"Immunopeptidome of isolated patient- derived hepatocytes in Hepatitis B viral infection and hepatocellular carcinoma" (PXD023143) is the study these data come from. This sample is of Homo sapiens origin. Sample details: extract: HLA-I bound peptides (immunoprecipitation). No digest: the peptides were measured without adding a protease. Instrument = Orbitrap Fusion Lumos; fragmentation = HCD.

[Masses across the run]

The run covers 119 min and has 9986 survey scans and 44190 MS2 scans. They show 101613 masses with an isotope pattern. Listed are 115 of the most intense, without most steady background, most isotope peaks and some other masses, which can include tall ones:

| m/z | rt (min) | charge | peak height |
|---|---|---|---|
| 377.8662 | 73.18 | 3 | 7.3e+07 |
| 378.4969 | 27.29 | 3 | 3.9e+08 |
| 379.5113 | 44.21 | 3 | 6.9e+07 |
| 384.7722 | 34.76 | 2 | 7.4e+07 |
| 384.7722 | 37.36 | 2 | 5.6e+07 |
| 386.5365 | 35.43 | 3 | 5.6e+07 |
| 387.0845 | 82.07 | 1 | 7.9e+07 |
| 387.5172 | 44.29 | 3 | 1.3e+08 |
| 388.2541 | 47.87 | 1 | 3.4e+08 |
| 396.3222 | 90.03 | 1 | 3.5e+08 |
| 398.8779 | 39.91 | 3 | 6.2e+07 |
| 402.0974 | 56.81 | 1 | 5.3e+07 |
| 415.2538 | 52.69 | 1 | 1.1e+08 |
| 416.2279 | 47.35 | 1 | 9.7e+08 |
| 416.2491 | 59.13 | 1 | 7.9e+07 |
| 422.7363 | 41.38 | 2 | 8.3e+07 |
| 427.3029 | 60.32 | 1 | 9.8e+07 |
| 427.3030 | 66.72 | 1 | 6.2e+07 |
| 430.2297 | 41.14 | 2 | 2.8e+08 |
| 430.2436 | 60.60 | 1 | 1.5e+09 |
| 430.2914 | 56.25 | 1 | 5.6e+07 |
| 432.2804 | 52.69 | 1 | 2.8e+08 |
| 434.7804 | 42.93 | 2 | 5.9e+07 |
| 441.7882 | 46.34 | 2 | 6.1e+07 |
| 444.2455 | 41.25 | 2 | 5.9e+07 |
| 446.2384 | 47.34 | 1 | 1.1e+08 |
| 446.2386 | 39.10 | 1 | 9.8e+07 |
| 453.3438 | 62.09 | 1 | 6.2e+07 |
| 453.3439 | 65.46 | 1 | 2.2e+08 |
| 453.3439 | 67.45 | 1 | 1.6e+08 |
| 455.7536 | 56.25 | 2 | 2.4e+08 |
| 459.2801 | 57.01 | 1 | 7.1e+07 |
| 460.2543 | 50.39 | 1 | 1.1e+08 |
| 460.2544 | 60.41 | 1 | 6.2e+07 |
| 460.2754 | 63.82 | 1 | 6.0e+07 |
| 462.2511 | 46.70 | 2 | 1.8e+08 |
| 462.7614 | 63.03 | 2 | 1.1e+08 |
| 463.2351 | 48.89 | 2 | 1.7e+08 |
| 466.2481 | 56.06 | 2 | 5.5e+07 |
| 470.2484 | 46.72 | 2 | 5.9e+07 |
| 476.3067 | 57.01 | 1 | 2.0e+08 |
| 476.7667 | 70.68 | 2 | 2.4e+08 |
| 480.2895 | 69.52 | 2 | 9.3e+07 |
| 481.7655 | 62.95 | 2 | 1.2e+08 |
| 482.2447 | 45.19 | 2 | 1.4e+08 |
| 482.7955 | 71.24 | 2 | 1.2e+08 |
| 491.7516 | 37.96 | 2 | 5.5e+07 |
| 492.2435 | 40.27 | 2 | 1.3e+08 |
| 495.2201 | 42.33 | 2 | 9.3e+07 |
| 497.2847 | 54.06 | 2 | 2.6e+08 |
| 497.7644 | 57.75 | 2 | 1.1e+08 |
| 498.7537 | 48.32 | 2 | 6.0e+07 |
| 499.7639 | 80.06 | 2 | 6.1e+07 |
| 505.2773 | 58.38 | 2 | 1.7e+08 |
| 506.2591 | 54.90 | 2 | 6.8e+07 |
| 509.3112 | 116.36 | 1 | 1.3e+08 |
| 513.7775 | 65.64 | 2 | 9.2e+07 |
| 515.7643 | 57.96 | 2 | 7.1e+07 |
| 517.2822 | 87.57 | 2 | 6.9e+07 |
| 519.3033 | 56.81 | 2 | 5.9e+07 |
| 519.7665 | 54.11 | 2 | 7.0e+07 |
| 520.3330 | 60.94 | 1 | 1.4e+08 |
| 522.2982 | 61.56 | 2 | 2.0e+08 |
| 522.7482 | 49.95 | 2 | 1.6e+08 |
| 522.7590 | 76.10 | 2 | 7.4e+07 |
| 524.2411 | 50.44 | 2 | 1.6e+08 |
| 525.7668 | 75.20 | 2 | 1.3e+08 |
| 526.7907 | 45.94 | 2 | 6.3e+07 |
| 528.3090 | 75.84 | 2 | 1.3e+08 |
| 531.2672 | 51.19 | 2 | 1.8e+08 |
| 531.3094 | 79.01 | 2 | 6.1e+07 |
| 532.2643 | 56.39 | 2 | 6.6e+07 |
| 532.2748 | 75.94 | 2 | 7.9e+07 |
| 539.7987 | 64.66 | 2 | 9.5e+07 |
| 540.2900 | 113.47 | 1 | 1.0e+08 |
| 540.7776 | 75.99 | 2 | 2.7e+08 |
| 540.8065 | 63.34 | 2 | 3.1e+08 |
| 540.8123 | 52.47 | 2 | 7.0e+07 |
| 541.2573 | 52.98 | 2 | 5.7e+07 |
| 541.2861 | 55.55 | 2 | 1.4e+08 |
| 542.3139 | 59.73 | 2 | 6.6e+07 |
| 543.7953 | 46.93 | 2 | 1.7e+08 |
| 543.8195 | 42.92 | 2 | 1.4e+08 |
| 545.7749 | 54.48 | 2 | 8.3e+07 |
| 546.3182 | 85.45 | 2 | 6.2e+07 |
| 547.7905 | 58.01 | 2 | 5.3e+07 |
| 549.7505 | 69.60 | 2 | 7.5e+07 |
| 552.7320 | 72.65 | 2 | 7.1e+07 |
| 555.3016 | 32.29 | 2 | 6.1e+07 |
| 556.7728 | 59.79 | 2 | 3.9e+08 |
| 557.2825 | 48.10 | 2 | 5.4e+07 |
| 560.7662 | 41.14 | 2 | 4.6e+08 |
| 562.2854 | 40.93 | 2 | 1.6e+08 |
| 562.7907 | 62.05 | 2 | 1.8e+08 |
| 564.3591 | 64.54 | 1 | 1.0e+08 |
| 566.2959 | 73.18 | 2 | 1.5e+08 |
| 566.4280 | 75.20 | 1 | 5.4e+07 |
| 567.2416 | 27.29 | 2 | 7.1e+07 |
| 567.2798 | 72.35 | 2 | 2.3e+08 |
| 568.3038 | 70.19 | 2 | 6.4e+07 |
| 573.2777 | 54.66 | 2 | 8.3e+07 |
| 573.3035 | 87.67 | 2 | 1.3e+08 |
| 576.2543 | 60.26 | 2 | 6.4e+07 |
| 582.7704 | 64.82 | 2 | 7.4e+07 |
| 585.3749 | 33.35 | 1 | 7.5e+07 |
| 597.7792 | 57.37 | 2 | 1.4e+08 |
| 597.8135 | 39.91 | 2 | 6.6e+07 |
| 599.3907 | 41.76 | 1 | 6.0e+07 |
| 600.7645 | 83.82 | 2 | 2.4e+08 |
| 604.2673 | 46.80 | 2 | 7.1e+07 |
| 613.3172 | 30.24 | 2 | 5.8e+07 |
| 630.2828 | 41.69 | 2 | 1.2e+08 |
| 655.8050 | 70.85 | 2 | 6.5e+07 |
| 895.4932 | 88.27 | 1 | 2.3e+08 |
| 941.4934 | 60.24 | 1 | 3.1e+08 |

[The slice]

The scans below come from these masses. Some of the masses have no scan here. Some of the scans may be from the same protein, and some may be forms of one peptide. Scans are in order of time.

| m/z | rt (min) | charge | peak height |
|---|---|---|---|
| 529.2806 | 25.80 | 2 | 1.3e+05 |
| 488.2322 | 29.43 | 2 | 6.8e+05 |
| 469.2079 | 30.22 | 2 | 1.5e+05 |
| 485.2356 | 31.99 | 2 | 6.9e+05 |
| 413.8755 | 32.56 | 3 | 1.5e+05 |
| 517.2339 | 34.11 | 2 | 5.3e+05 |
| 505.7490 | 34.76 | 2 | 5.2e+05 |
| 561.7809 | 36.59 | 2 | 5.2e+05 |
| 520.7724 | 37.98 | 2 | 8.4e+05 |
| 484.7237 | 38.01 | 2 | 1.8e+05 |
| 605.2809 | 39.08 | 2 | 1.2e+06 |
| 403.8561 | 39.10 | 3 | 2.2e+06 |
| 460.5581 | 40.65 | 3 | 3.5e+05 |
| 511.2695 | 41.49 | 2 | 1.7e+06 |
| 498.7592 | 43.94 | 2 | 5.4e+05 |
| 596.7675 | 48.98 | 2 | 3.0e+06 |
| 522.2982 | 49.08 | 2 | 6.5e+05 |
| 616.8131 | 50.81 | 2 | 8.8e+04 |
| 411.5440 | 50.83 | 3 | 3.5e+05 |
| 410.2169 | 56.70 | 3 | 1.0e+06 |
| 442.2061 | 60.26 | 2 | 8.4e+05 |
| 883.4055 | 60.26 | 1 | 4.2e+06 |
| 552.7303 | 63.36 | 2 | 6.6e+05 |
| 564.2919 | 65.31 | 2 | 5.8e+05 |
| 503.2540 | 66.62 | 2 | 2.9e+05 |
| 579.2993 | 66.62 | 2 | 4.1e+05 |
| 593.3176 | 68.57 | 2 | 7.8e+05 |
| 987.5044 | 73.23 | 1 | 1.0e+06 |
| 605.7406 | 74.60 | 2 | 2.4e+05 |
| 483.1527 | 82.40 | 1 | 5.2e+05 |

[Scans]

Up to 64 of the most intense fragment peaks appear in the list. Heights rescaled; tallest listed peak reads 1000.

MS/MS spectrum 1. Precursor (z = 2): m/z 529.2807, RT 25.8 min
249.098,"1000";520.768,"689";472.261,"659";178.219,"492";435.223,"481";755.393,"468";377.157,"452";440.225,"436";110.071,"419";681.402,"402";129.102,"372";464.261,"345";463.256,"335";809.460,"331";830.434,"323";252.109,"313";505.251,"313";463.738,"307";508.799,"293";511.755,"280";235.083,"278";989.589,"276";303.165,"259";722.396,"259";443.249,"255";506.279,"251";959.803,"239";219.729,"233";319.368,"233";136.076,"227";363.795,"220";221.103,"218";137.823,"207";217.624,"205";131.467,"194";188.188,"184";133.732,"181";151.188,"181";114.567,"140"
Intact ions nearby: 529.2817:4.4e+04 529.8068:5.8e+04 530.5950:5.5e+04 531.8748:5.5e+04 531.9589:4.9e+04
Leading candidate: [-17.0265]-QHQKIHNGI (99%)
Protein: Zinc finger protein 14 homolog (ZFP14, Q9HCL3)
Fragment ions: 110.071: imm H; 221.103: a2; 249.098: b2; 252.109: int HN; 303.165: y3; 377.157: b3; 435.223: b7++; 440.225: y4; 463.738: b8++; 505.251: b4; 520.768: prec-NH3++; 681.402: y6; 755.393: b6; 809.460: y7

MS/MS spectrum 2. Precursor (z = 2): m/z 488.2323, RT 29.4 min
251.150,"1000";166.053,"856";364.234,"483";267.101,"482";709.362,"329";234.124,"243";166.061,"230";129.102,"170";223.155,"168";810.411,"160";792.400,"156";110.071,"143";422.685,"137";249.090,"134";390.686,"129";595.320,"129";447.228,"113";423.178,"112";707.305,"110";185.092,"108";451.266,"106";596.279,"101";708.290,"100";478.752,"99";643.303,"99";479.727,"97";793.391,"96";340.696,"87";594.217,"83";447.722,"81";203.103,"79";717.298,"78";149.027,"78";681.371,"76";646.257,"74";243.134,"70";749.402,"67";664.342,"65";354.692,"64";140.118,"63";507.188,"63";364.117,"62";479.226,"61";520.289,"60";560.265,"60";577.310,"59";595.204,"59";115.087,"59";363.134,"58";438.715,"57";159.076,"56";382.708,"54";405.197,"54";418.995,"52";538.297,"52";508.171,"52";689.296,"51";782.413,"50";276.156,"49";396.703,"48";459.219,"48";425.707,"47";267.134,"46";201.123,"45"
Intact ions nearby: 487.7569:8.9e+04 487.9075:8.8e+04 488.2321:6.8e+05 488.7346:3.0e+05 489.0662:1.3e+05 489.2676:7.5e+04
Leading candidate: IHISSGNTM[+15.9949] (99%)
Protein: Intermembrane lipid transfer protein VPS13C (VPS13C, Q709C8)
Fragment ions: 110.071: imm H; 166.053: y1; 201.123: int IS; 203.103: y2-CH4SO; 223.155: a2; 249.090: y2-H2O; 251.150: b2; 267.101: y2; 363.134: y3-H2O; 364.117: y3-NH3; 364.234: b3; 396.703: b8-H2O++; 422.685: y8-H2O++; 423.178: y8-NH3++; 451.266: b4; 479.226: prec-H2O++; 507.188: y5-H2O; 508.171: y5-NH3; 520.289: b5-H2O; 538.297: b5; 577.310: b6-H2O; 594.217: y6-H2O; 595.204: y6-NH3; 595.320: b6; 681.371: a7; 707.305: y7-H2O; 708.290: y7-NH3; 709.362: b7; 782.413: a8; 792.400: b8-H2O; 793.391: b8-NH3; 810.411: b8

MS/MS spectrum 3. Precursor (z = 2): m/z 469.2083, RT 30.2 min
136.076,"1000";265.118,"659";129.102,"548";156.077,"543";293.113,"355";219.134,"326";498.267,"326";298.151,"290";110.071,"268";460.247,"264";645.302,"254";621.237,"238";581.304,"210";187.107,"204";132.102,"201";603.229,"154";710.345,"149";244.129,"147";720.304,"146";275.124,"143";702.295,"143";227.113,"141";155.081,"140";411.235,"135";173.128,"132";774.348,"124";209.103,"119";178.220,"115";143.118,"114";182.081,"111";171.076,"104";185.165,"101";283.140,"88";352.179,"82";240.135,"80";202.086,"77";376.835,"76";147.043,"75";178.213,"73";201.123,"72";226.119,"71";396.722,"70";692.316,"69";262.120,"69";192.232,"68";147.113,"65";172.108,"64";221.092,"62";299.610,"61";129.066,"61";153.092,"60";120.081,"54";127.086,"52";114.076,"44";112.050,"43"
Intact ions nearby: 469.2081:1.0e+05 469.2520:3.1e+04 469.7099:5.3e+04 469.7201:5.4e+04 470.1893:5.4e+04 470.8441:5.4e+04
Leading candidate: YEM[+15.9949]SIAAH (99%)
Protein: Outer mitochondrial transmembrane helix translocase (ATAD1, Q8NBU5)
Fragment ions: 110.071: imm H; 136.076: imm Y; 156.077: y1; 173.128: int SI-CO; 201.123: int SI; 209.103: y2-H2O; 227.113: y2; 265.118: a2; 293.113: b2; 298.151: y3; 411.235: y4; 498.267: y5; 581.304: y6-CH4SO; 645.302: y6; 710.345: y7-CH4SO; 774.348: y7

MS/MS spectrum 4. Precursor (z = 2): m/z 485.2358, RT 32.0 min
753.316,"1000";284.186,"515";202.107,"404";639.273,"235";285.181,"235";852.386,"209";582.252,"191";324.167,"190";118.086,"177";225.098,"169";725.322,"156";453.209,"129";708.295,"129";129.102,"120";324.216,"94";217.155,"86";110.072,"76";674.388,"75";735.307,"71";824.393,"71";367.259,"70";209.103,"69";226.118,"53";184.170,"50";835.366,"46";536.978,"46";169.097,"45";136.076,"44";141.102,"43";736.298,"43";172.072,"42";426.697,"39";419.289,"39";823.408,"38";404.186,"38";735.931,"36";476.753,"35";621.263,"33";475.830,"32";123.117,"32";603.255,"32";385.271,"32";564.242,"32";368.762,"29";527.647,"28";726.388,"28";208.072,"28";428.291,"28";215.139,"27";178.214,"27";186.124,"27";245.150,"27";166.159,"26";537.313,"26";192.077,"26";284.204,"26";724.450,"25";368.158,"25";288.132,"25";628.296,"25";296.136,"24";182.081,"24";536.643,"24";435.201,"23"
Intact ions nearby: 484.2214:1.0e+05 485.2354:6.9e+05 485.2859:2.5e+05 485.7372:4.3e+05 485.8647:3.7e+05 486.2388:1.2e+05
Leading candidate: SHVEEGNVV (99%)
Protein: Diacylglycerol kinase zeta (DGKZ, Q13574)
Fragment ions: 110.072: imm H; 118.086: y1; 172.072: int GN; 217.155: y2; 225.098: b2; 324.167: b3; 368.158: b7-H2O++; 426.697: b8++; 435.201: b4-H2O; 453.209: b4; 564.242: b5-H2O; 582.252: b5; 621.263: b6-H2O; 628.296: y6-H2O; 639.273: b6; 725.322: a7; 735.307: b7-H2O; 753.316: b7; 824.393: a8; 835.366: b8-NH3; 852.386: b8

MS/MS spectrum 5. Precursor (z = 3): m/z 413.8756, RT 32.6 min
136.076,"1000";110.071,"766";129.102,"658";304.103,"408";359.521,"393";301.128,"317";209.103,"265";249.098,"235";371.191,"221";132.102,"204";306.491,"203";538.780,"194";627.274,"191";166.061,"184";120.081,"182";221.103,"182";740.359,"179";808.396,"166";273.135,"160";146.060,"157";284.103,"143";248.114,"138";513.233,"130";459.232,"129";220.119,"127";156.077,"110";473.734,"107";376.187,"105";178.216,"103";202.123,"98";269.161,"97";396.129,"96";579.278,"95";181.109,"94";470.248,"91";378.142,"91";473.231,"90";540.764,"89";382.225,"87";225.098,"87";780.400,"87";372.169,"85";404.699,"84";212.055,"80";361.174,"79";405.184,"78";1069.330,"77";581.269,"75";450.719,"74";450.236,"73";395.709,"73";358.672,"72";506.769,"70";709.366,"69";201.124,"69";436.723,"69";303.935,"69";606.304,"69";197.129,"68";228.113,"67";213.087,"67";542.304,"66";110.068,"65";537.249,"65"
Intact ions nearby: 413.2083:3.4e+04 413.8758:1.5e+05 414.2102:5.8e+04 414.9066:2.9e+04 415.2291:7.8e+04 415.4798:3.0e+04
Leading candidate: YHAKLNEDHL (99%)
Protein: Myomesin-1 (MYOM1, P52179)
Fragment ions: 110.071: imm H; 132.102: y1; 136.076: imm Y; 248.114: y4-H2O++; 269.161: y2; 273.135: a2; 301.128: b2; 359.521: y9+++; 372.169: b3; 470.248: y8++; 513.233: y4; 538.780: y9++; 627.274: y5; 740.359: y6

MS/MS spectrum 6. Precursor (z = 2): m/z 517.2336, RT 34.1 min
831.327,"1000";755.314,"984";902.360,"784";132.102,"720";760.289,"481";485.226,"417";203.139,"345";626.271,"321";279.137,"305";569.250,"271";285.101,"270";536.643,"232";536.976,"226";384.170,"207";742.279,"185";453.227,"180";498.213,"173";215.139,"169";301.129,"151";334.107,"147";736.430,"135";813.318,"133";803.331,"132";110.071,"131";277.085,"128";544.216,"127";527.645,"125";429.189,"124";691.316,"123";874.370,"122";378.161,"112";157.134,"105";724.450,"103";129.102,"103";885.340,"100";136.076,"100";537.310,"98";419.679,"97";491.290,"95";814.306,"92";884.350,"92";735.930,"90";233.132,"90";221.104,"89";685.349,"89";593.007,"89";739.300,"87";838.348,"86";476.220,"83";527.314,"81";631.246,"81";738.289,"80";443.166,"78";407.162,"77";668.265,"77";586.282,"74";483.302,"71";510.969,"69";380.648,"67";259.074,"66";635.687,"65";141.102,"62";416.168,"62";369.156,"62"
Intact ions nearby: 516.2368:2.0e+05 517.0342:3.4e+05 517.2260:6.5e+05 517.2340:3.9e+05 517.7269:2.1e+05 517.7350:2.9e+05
Leading candidate: YHQDSEAAI (99%)
Protein: Ferritin heavy chain (FTH1, P02794)
Fragment ions: 110.071: imm H; 132.102: y1; 136.076: imm Y; 203.139: y2; 301.129: b2; 380.648: b6++; 407.162: b7-H2O++; 416.168: b7++; 429.189: b3; 544.216: b4; 631.246: b5; 742.279: b6-H2O; 760.289: b6; 803.331: a7; 813.318: b7-H2O; 814.306: b7-NH3; 831.327: b7; 874.370: a8; 884.350: b8-H2O; 885.340: b8-NH3; 902.360: b8

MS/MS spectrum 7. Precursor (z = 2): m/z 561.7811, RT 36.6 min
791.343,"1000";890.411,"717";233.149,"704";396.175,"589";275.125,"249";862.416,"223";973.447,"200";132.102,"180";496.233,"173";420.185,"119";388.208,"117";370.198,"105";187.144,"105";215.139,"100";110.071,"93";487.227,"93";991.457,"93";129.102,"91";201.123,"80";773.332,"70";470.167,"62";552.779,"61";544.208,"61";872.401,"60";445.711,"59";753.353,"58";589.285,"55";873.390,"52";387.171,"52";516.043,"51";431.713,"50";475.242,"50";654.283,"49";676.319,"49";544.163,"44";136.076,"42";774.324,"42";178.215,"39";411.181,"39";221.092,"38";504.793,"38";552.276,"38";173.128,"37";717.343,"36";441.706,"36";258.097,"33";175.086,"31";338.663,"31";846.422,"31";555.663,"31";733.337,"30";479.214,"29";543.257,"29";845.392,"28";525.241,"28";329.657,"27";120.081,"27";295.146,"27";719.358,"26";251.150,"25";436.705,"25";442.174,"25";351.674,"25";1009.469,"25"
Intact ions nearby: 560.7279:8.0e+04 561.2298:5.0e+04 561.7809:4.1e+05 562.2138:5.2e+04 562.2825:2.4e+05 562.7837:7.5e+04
Leading candidate: HHISNSDVTI (99%)
Protein: Partitioning defective 6 homolog gamma (PARD6G, Q9BYG4)
Fragment ions: 110.071: imm H; 132.102: y1; 173.128: int IS-CO; 201.123: int IS; 215.139: y2-H2O; 233.149: y2; 251.150: int HI; 275.125: b2; 295.146: b5++; 329.657: b6-H2O++; 338.663: b6++; 370.198: b3-H2O; 387.171: b7-H2O++; 388.208: b3; 396.175: b7++; 436.705: b8-H2O++; 445.711: b8++; 475.242: b4; 487.227: b9-H2O++; 496.233: b9++; 552.779: prec-H2O++; 589.285: b5; 676.319: b6; 717.343: y7-H2O; 773.332: b7-H2O; 774.324: b7-NH3; 791.343: b7; 862.416: a8; 872.401: b8-H2O; 873.390: b8-NH3; 890.411: b8; 973.447: b9-H2O; 991.457: b9

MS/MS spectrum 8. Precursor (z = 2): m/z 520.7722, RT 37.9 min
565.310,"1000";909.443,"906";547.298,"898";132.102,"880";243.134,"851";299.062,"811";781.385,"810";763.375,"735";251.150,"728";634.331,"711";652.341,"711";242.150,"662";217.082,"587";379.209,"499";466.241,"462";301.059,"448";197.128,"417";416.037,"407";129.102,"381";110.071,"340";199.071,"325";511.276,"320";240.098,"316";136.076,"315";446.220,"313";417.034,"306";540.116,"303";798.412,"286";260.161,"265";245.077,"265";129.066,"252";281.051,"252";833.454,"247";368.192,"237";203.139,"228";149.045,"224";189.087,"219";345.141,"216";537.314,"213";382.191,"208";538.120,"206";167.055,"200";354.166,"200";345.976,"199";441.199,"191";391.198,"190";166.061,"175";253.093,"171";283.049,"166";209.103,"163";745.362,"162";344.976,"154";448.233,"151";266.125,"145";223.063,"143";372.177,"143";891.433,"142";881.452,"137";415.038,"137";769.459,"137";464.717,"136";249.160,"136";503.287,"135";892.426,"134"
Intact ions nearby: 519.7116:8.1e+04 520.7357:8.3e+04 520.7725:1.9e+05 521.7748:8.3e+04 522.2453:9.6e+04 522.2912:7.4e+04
Leading candidate: IHQSVSEQI (99%)
Protein: Calcium/calmodulin-dependent protein kinase type 1 (CAMK1, Q14012)
Fragment ions: 110.071: imm H; 132.102: y1; 189.087: int SE-CO; 199.071: int SE-H2O; 217.082: int SE; 242.150: y2-H2O; 243.134: y2-NH3; 251.150: b2; 260.161: y2; 266.125: int HQ; 345.141: int SEQ; 372.177: y3-NH3; 379.209: b3; 382.191: b7-H2O++; 391.198: b7++; 446.220: b8-H2O++; 448.233: b4-H2O; 466.241: b4; 537.314: a5; 547.298: b5-H2O; 565.310: b5; 634.331: b6-H2O; 652.341: b6; 763.375: b7-H2O; 781.385: b7; 881.452: a8; 891.433: b8-H2O; 909.443: b8

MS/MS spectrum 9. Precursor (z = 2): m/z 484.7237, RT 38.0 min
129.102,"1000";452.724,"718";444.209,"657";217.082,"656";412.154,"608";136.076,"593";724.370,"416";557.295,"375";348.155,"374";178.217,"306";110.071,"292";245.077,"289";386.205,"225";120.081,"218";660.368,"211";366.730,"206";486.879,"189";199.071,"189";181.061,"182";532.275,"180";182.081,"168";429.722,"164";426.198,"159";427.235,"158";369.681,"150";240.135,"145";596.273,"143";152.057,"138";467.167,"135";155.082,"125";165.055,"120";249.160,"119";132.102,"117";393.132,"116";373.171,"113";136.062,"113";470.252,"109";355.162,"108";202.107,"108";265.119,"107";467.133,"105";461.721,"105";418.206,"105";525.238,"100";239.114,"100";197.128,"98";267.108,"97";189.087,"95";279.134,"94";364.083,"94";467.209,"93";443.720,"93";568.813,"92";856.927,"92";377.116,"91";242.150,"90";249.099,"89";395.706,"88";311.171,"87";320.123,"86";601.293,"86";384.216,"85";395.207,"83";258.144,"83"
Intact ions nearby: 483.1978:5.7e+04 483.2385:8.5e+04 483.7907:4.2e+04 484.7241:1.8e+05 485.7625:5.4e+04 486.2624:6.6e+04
Leading candidate: DEKALDMF (95%)
Protein: Intraflagellar transport protein 140 homolog (IFT140, Q96RY7)
Fragment ions: 120.081: imm F; 217.082: a2; 245.077: b2; 355.162: b3-H2O; 373.171: b3; 412.154: y3; 418.206: y7-H2O++; 426.198: b4-H2O; 444.209: b4; 525.238: y4; 557.295: b5; 596.273: y5; 724.370: y6

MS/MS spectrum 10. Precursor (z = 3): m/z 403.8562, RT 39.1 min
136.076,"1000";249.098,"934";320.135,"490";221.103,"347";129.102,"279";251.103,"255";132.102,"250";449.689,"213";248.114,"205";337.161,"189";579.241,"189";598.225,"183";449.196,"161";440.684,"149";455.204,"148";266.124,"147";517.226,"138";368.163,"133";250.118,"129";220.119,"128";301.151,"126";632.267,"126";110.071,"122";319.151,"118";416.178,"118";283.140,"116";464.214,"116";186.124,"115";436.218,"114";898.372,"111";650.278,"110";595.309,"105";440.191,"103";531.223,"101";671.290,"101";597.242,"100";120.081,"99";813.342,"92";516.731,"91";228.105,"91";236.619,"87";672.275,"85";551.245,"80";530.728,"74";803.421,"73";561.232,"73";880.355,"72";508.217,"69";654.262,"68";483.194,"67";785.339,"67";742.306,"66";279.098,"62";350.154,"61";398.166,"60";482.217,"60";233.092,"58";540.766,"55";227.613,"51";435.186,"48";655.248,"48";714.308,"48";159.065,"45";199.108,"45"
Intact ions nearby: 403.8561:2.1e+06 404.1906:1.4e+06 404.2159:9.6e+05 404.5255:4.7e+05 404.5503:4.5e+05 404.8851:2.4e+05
Leading candidate: QHAYDGKDYI (99%)
Protein: Putative HLA class I histocompatibility antigen, alpha chain H (HLA-H, P01893) (or a close relative)
Fragment ions: 110.071: imm H; 132.102: y1; 136.076: imm Y; 186.124: int GK; 248.114: b2-H2O; 249.098: b2-NH3; 251.103: int YD-CO; 266.124: b2; 279.098: int YD; 301.151: int DGK; 319.151: b3-H2O; 320.135: b3-NH3; 337.161: b3; 416.178: int DGKD; 449.196: b8-H2O++; 449.689: b8-NH3++; 464.214: y8-NH3++; 482.217: b4-H2O; 483.194: b4-NH3; 530.728: b9-H2O++; 531.223: b9-NH3++; 595.309: y5; 597.242: b5-H2O; 598.225: b5-NH3; 654.262: b6-H2O; 655.248: b6-NH3; 672.275: b6; 898.372: b8-NH3

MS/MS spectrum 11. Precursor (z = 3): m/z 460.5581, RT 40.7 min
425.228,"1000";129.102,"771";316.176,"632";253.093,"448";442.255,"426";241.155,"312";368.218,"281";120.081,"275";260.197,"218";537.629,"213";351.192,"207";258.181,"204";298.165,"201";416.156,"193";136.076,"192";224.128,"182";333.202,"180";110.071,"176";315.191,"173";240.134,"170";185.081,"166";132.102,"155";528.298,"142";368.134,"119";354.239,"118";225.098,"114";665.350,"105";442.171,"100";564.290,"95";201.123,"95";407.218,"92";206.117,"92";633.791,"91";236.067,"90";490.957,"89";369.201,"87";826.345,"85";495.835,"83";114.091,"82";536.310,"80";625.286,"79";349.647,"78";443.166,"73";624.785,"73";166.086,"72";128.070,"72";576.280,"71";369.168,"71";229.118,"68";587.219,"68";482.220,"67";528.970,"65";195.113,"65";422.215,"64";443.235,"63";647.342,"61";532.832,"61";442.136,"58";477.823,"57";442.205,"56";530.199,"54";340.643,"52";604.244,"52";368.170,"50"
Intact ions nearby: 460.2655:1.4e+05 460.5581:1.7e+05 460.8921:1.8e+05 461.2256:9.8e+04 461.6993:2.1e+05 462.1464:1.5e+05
Leading candidate: DHYNGKEFEKL (99%)
Protein: Sickle tail protein homolog (KIAA1217, Q5T5P2)
Fragment ions: 110.071: imm H; 114.091: y1-H2O; 120.081: imm F; 132.102: y1; 136.076: imm Y; 225.098: a2; 253.093: b2; 260.197: y2; 349.647: b6-NH3++; 416.156: b3; 422.215: y10+++; 530.199: b4; 536.310: y4; 564.290: y9++; 587.219: b5; 624.785: b10++; 625.286: b10++ 13C; 647.342: y5-H2O; 665.350: y5; 826.345: b7-H2O

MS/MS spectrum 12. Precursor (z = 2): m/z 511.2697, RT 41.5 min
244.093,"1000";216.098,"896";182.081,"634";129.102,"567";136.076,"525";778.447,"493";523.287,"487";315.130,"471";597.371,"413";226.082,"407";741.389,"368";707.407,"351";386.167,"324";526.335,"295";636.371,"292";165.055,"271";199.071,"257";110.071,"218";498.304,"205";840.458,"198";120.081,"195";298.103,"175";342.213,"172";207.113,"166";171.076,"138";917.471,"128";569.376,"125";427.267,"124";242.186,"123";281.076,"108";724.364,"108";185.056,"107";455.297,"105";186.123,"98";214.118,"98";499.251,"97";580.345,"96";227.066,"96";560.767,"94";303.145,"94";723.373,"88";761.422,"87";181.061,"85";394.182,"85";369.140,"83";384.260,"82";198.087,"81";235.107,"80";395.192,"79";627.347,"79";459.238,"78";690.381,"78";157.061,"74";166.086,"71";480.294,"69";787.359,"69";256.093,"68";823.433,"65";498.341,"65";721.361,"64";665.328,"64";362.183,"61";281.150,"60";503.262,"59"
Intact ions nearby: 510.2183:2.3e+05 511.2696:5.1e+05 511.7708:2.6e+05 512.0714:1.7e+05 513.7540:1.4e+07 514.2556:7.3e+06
Leading candidate: NEAAIKNVY (99%)
Protein: Myomesin-1 (MYOM1, P52179)
Fragment ions: 136.076: imm Y; 182.081: y1; 186.123: int NV-CO; 214.118: int NV; 216.098: a2; 226.082: b2-H2O; 227.066: b2-NH3; 242.186: int IK; 244.093: b2; 281.150: y2; 298.103: b3-NH3; 315.130: b3; 342.213: int KNV; 369.140: b4-NH3; 384.260: int AAIK; 386.167: b4; 395.192: y3; 427.267: int AIKN; 455.297: int IKNV; 499.251: b5; 523.287: y4; 627.347: b6; 636.371: y5; 690.381: y6-NH3; 707.407: y6; 723.373: b7-H2O; 724.364: b7-NH3; 741.389: b7; 761.422: y7-NH3; 778.447: y7; 823.433: b8-NH3; 840.458: b8

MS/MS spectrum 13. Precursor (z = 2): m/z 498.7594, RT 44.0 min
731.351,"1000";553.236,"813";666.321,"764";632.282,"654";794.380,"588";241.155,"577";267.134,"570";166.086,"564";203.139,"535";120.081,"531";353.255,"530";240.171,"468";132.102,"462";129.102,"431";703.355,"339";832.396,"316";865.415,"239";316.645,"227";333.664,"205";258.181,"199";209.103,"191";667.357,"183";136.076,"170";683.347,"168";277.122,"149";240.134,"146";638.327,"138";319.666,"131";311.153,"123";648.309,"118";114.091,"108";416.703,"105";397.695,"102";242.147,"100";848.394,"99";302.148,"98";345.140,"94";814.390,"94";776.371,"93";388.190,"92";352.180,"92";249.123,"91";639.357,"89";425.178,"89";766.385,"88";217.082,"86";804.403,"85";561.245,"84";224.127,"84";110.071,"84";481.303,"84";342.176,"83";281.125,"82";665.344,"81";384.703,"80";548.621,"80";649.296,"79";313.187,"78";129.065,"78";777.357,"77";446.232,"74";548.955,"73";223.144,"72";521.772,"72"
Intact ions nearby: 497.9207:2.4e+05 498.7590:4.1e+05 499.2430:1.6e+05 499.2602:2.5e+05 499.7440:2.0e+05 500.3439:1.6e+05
Leading candidate: AHSEQLQAL (99%)
Protein: Thioredoxin domain-containing protein 11 (TXNDC11, Q6PKC3)
Fragment ions: 110.071: imm H; 114.091: y1-H2O; 132.102: y1; 203.139: y2; 209.103: b2; 277.122: b5++; 313.187: y3-H2O; 333.664: b6++; 345.140: int SEQ; 397.695: b7++; 425.178: b4; 553.236: b5; 638.327: a6; 648.309: b6-H2O; 649.296: b6-NH3; 666.321: b6; 766.385: a7; 776.371: b7-H2O; 777.357: b7-NH3; 794.380: b7; 848.394: b8-NH3; 865.415: b8

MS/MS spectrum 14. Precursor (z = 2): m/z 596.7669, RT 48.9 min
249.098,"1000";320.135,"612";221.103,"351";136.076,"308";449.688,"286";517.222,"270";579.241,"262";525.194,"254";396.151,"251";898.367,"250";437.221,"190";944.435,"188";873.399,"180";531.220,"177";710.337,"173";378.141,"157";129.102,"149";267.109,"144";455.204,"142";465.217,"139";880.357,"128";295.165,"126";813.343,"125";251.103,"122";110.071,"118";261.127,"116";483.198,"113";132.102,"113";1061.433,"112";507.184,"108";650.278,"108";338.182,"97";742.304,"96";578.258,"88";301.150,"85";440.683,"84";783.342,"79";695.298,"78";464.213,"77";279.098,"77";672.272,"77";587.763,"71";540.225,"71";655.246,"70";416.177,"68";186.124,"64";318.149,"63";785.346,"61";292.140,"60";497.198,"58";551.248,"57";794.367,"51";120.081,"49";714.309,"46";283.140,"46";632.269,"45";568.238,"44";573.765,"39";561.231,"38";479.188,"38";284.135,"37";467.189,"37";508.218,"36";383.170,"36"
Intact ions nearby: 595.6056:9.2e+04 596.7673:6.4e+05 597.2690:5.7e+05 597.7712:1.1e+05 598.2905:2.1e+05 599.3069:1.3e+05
Against scan 10, this peptide measures about 17.03 Da lighter. Shared peaks include that scan's y1. Moved by the same mass: that scan's b2 to 249.098, b3 to 320.135, b6 to 655.246.
Leading candidate: [-17.0265]-QHAYDGKDYI (99%)
Protein: Putative HLA class I histocompatibility antigen, alpha chain H (HLA-H, P01893) (or a close relative)
Fragment ions: 110.071: imm H; 132.102: y1; 136.076: imm Y; 186.124: int GK; 221.103: a2; 249.098: b2; 251.103: int YD-CO; 279.098: int YD; 292.140: a3; 295.165: y2; 301.150: int DGK; 320.135: b3; 383.170: b7-H2O++; 416.177: int DGKD; 440.683: b8-H2O++; 449.688: b8++; 455.204: a4; 464.213: y8-NH3++; 483.198: b4; 531.220: b9++; 587.763: prec-H2O++; 655.246: b6; 710.337: y6; 783.342: b7; 873.399: y7; 880.357: b8-H2O; 898.367: b8; 944.435: y8; 1061.433: b9

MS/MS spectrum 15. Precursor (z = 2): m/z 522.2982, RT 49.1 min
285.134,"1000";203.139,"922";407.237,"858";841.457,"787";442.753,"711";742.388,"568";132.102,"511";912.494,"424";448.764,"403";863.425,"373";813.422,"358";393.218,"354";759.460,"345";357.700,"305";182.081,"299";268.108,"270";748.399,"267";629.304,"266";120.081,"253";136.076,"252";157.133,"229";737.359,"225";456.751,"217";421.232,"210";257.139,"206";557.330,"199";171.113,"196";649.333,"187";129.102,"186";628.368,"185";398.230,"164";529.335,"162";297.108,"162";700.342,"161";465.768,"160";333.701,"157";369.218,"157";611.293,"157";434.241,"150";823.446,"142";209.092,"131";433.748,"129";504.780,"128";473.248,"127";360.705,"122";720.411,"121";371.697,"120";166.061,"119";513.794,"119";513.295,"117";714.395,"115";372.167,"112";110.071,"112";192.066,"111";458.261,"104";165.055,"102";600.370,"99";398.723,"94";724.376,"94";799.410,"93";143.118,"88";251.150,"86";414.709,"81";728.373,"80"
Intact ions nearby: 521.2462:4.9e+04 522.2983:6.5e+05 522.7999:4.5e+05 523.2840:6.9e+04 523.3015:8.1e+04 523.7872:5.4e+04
Leading candidate: FHSKEIVAI (99%)
Protein: Diacylglycerol kinase zeta (DGKZ, Q13574) (or a close relative)
Fragment ions: 110.071: imm H; 120.081: imm F; 132.102: y1; 143.118: int VA-CO; 171.113: int VA; 203.139: y2; 257.139: a2; 285.134: b2; 371.697: b6++; 372.167: b3; 421.232: b7++; 448.764: y8++; 456.751: b8++; 458.261: int SKEI; 513.295: prec-H2O++; 513.794: prec-H2O++ 13C; 611.293: b5-H2O; 629.304: b5; 714.395: a6; 724.376: b6-H2O; 742.388: b6; 759.460: y7; 823.446: b7-H2O; 841.457: b7; 912.494: b8

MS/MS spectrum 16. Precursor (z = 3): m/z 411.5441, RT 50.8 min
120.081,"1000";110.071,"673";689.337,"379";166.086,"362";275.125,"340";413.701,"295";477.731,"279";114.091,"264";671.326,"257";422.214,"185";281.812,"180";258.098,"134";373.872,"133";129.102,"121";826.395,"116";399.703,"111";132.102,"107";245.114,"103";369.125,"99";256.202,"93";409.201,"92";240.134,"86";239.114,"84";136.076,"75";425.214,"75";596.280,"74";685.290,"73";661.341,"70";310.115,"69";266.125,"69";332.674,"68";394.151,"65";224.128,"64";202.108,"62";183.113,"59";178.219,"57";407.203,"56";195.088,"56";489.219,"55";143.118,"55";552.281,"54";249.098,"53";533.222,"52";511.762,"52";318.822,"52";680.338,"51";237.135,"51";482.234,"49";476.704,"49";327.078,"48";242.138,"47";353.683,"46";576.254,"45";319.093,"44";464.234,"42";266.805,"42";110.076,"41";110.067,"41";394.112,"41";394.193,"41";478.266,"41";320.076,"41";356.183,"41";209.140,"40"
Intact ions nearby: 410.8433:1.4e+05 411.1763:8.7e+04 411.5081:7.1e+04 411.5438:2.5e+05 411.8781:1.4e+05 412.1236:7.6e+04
Leading candidate: HHVDSLHQLF (99%)
Protein: Ganglioside-induced differentiation-associated protein 2 (GDAP2, Q9NXN4)
Fragment ions: 110.071: imm H; 120.081: imm F; 166.086: y1; 209.140: int HV-CO; 237.135: int HV; 245.114: b4++; 266.125: int HQ; 275.125: b2; 356.183: b3-H2O; 413.701: b7++; 477.731: b8++; 489.219: b4; 576.254: b5; 661.341: a6; 671.326: b6-H2O; 689.337: b6; 826.395: b7

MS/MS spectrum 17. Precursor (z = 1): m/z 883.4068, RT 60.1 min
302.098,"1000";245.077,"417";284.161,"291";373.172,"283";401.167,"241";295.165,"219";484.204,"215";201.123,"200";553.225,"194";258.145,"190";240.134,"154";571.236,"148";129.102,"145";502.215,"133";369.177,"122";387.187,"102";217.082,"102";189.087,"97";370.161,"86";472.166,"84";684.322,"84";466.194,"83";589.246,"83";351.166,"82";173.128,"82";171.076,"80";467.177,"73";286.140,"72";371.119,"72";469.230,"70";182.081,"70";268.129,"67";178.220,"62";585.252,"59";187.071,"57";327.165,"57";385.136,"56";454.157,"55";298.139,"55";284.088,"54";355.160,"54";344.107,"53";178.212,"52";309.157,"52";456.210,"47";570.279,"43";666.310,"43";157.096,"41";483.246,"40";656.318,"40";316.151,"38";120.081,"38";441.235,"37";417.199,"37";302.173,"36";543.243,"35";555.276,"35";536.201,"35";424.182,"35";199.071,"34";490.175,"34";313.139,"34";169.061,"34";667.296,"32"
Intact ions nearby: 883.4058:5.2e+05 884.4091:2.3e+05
Leading candidate: DEGVTSLY (99%)
Protein: Mitochondrial carnitine/acylcarnitine carrier protein (SLC25A20, O43772)
Fragment ions: 129.102: int GV-CO; 157.096: int GV; 169.061: int EG-H2O; 171.076: int TS-H2O; 173.128: int VT-CO; 182.081: y1; 187.071: int EG; 189.087: int TS; 201.123: int VT; 217.082: a2; 240.134: int GVT-H2O; 245.077: b2; 258.145: int GVT; 268.129: int EGV-H2O; 284.161: int TSL-H2O; 286.140: int EGV; 295.165: y2; 302.098: b3; 302.173: int TSL; 373.172: a4; 387.187: int EGVT; 401.167: b4; 483.246: y4; 484.204: b5-H2O; 502.215: b5; 571.236: b6-H2O; 589.246: b6; 684.322: b7-H2O

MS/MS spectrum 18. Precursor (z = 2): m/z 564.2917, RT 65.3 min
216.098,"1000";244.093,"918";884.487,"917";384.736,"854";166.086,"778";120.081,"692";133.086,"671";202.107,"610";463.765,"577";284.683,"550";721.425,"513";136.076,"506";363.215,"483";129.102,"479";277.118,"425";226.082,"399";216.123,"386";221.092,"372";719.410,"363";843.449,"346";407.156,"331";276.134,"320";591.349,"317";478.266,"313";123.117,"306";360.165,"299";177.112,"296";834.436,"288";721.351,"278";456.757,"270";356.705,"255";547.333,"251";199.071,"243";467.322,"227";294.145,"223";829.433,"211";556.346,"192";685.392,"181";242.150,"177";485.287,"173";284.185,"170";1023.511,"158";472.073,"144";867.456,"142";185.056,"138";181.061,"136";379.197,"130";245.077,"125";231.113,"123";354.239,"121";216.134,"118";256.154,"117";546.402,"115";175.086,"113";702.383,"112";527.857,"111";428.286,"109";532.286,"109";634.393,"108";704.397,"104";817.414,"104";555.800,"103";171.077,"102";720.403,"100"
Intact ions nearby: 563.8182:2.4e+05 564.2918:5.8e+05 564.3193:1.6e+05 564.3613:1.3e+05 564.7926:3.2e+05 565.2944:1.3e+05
Leading candidate: NEYSKVLQF (99%)
Protein: Intermembrane lipid transfer protein VPS13C (VPS13C, Q709C8)
Fragment ions: 120.081: imm F; 136.076: imm Y; 166.086: y1; 216.098: a2; 226.082: b2-H2O; 244.093: b2; 276.134: y2-H2O; 277.118: y2-NH3; 294.145: y2; 379.197: int YSK; 407.156: b3; 428.286: int SKVL; 478.266: int YSKV; 634.393: y5; 704.397: y6-NH3; 721.351: b6; 721.425: y6; 817.414: b7-NH3; 834.436: b7; 867.456: y7-NH3; 884.487: y7

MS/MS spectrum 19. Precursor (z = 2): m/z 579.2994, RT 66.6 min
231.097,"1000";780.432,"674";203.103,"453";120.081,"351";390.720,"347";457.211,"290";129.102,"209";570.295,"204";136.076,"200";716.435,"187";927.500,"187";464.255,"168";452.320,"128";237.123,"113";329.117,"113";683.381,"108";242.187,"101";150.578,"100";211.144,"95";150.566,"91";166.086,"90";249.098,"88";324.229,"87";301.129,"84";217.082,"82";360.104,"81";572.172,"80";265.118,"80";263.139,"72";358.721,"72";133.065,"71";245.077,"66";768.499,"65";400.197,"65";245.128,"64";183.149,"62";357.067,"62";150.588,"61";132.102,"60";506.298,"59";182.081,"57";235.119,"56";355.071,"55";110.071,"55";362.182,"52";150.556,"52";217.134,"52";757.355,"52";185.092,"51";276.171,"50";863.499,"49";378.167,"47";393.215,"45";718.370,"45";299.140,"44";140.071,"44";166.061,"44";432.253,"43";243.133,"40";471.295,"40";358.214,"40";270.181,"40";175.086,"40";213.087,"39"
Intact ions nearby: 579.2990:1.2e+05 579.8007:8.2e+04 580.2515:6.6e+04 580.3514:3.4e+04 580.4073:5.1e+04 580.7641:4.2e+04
Leading candidate: TEFPIIKM[+15.9949]Y (99%)
Protein: Thioredoxin domain-containing protein 16 (TXNDC16, Q9P2K2)
Fragment ions: 120.081: imm F; 136.076: imm Y; 182.081: y1; 183.149: int PI-CO; 203.103: a2; 211.144: int PI; 213.087: b2-H2O; 217.134: int FP-CO; 231.097: b2; 242.187: int IK; 245.128: int FP; 265.118: y2-CH4SO; 324.229: int PII; 329.117: y2; 358.214: int FPI; 358.721: y6-CH4SO++; 378.167: b3; 390.720: y6++; 393.215: y3-CH4SO; 432.253: y7-CH4SO++; 452.320: int PIIK; 457.211: y3; 464.255: y7++; 471.295: int FPII; 506.298: y4-CH4SO; 570.295: y4; 683.381: y5; 716.435: y6-CH4SO; 780.432: y6; 863.499: y7-CH4SO; 927.500: y7

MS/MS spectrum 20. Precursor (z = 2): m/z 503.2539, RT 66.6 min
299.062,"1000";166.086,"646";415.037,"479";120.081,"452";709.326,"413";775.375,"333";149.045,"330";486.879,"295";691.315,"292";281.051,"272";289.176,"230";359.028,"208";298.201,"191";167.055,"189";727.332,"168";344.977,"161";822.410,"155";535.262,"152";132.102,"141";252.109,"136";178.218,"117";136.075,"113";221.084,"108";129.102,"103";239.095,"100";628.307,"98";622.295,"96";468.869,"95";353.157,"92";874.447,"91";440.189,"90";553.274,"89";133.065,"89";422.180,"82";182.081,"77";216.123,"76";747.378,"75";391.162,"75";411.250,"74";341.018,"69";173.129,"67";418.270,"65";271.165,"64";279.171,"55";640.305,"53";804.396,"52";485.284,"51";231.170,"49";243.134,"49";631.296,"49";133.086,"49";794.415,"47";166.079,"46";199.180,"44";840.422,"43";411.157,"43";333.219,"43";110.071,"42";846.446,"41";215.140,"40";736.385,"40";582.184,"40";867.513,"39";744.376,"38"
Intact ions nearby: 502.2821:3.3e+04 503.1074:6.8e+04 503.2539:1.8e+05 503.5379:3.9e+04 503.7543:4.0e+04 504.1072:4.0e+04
Leading candidate: NHTSISSLF (99%)
Protein: Tubulin gamma-2 chain (TUBG2, Q9NRH3) (or a close relative)
Fragment ions: 110.071: imm H; 120.081: imm F; 166.086: y1; 252.109: b2; 279.171: y2; 353.157: b3; 422.180: b4-H2O; 440.189: b4; 535.262: b5-H2O; 553.274: b5; 622.295: b6-H2O; 640.305: b6; 709.326: b7-H2O; 727.332: b7; 736.385: y7-H2O; 822.410: b8-H2O; 840.422: b8

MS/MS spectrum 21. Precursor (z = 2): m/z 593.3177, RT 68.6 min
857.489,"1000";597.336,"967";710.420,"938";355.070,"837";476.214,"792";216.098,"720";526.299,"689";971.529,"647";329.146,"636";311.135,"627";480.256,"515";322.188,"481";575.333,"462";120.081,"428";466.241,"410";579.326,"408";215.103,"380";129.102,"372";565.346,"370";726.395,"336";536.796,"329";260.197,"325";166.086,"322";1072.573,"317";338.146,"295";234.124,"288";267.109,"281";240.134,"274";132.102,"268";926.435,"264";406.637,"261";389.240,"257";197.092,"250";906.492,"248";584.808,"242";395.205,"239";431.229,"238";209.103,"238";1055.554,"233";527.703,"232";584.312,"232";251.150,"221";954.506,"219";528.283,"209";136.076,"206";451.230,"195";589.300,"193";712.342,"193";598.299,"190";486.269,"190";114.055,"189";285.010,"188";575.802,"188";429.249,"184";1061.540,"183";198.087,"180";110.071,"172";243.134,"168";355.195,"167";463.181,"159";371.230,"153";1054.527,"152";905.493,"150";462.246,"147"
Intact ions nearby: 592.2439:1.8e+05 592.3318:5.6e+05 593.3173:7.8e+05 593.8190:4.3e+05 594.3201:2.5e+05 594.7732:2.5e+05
Leading candidate: [+42.0106]-ATNFLAHEKI (99%)
Protein: Elongation factor 1-delta (EEF1D, P29692)
Fragment ions: 110.071: imm H; 114.055: b1; 120.081: imm F; 132.102: y1; 197.092: b2-H2O; 198.087: int TN-H2O; 209.103: int AH; 215.103: b2; 216.098: int TN; 260.197: y2; 267.109: int HE; 311.135: b3-H2O; 322.188: int LAH; 329.146: b3; 338.146: int AHE; 371.230: y3-H2O; 389.240: y3; 395.205: int HEK; 429.249: y7++; 451.230: int LAHE; 466.241: int AHEK; 476.214: b4; 486.269: y8++; 526.299: y4; 528.283: y9-NH3++; 536.796: y9++; 579.326: y5-H2O; 584.312: prec-H2O++; 584.808: prec-NH3++; 589.300: b5; 597.336: y5; 710.420: y6; 857.489: y7; 926.435: b8; 954.506: y8-NH3; 971.529: y8; 1054.527: b9; 1055.554: y9-NH3; 1072.573: y9

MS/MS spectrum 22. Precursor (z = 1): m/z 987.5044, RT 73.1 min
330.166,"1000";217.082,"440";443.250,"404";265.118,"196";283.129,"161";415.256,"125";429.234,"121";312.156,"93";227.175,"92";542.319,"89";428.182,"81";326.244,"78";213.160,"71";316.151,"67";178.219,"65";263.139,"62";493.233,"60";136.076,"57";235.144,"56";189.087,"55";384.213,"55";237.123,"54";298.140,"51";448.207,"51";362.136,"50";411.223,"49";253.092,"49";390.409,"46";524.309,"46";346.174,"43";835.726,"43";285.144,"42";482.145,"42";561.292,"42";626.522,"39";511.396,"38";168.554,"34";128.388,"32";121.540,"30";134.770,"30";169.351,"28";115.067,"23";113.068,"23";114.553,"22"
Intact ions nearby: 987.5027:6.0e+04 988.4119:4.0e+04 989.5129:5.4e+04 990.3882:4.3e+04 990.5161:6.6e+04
Leading candidate: SELIVYTY (99%)
Protein: Protein disulfide-isomerase TMX3 (TMX3, Q96JJ7)
Fragment ions: 136.076: imm Y; 189.087: a2; 213.160: int IV; 217.082: b2; 227.175: int LI; 235.144: int VY-CO; 263.139: int VY; 265.118: y2-H2O; 283.129: y2; 326.244: int LIV; 330.166: b3; 415.256: a4; 428.182: y3-H2O; 443.250: b4; 524.309: b5-H2O; 542.319: b5

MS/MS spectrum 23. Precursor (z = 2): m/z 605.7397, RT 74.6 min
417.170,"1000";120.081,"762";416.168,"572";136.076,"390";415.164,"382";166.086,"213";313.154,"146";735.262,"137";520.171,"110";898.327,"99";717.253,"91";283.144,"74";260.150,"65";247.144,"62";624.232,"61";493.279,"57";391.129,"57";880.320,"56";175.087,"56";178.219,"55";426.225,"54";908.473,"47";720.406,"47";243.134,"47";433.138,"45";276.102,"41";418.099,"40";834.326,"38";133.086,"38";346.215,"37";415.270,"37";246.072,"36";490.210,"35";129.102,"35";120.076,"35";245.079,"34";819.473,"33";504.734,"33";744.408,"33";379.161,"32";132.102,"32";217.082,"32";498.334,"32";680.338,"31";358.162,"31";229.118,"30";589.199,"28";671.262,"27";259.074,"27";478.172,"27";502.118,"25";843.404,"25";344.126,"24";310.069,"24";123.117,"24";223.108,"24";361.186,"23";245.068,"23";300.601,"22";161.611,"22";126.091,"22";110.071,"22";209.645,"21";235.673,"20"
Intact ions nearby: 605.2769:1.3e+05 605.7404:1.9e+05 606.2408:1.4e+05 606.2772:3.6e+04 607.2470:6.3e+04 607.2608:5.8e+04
Leading candidate: M[+15.9949]QDESQYFF (99%)
Protein: Sialic acid-binding Ig-like lectin 10 (SIGLEC10, Q96LC7)
Fragment ions: 120.081: imm F; 136.076: imm Y; 166.086: y1; 259.074: b2-NH3; 276.102: b2; 313.154: y2; 379.161: int SQY; 391.129: b3; 520.171: b4; 589.199: b5-H2O; 671.262: b6-CH4SO; 717.253: b6-H2O; 735.262: b6; 834.326: b7-CH4SO; 880.320: b7-H2O; 898.327: b7

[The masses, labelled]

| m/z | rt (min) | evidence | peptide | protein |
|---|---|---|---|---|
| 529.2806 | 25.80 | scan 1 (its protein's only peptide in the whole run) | [-17.0265]-QHQKIHNGI | ZFP14 (rests on one peptide) |
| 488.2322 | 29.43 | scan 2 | IHISSGNTM[+15.9949] | VPS13C |
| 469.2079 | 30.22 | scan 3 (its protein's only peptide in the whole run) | YEM[+15.9949]SIAAH | ATAD1 (rests on one peptide) |
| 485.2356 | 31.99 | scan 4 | SHVEEGNVV | DGKZ |
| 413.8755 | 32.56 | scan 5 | YHAKLNEDHL | MYOM1 |
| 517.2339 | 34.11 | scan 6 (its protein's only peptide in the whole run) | YHQDSEAAI | FTH1 (rests on one peptide) |
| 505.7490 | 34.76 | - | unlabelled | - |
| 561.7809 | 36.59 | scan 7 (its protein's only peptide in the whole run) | HHISNSDVTI | PARD6G (rests on one peptide) |
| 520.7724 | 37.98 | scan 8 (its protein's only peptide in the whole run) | IHQSVSEQI | CAMK1 (rests on one peptide) |
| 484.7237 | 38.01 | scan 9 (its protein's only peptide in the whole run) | DEKALDMF | IFT140 (rests on one peptide) |
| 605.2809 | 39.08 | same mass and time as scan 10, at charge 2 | QHAYDGKDYI | HLA-H (or a close relative) |
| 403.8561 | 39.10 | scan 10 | QHAYDGKDYI | HLA-H (or a close relative) |
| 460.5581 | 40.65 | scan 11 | DHYNGKEFEKL | KIAA1217 |
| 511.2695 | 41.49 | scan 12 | NEAAIKNVY | MYOM1 |
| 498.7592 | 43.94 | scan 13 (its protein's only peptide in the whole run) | AHSEQLQAL | TXNDC11 (rests on one peptide) |
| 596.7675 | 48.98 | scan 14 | [-17.0265]-QHAYDGKDYI | HLA-H (or a close relative) |
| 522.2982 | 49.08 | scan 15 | FHSKEIVAI | DGKZ (or a close relative) |
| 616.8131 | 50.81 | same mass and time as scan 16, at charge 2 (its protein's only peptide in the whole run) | HHVDSLHQLF | GDAP2 (rests on one peptide) |
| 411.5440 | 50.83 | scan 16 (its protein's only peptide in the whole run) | HHVDSLHQLF | GDAP2 (rests on one peptide) |
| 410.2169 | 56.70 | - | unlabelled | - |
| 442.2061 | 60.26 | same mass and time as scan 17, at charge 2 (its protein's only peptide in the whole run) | DEGVTSLY | SLC25A20 (rests on one peptide) |
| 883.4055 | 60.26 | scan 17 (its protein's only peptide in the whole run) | DEGVTSLY | SLC25A20 (rests on one peptide) |
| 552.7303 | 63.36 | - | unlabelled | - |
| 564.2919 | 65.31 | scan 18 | NEYSKVLQF | VPS13C |
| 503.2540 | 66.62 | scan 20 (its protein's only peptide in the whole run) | NHTSISSLF | TUBG2 (or a close relative) (rests on one peptide) |
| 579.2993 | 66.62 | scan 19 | TEFPIIKM[+15.9949]Y | TXNDC16 |
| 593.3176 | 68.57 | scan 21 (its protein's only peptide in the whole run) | [+42.0106]-ATNFLAHEKI | EEF1D (rests on one peptide) |
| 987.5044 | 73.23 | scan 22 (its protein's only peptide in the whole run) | SELIVYTY | TMX3 (rests on one peptide) |
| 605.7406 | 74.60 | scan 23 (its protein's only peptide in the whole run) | M[+15.9949]QDESQYFF | SIGLEC10 (rests on one peptide) |
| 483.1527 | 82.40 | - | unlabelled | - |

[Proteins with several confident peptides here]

- Scans 2 and 18: 2 peptides of Intermembrane lipid transfer protein VPS13C (VPS13C, Q709C8). These scans cover residues 2379-2387 and 3250-3258 of its 3753 residues.
- Scans 4 and 15: 2 peptides of Diacylglycerol kinase zeta (DGKZ, Q13574). These scans cover residues 197-205 and 406-414 of its 928 residues. 1 of the peptides could also come from a close relative.
- Scans 5 and 12: 2 peptides of Myomesin-1 (MYOM1, P52179). These scans cover residues 264-273 and 1091-1099 of its 1685 residues.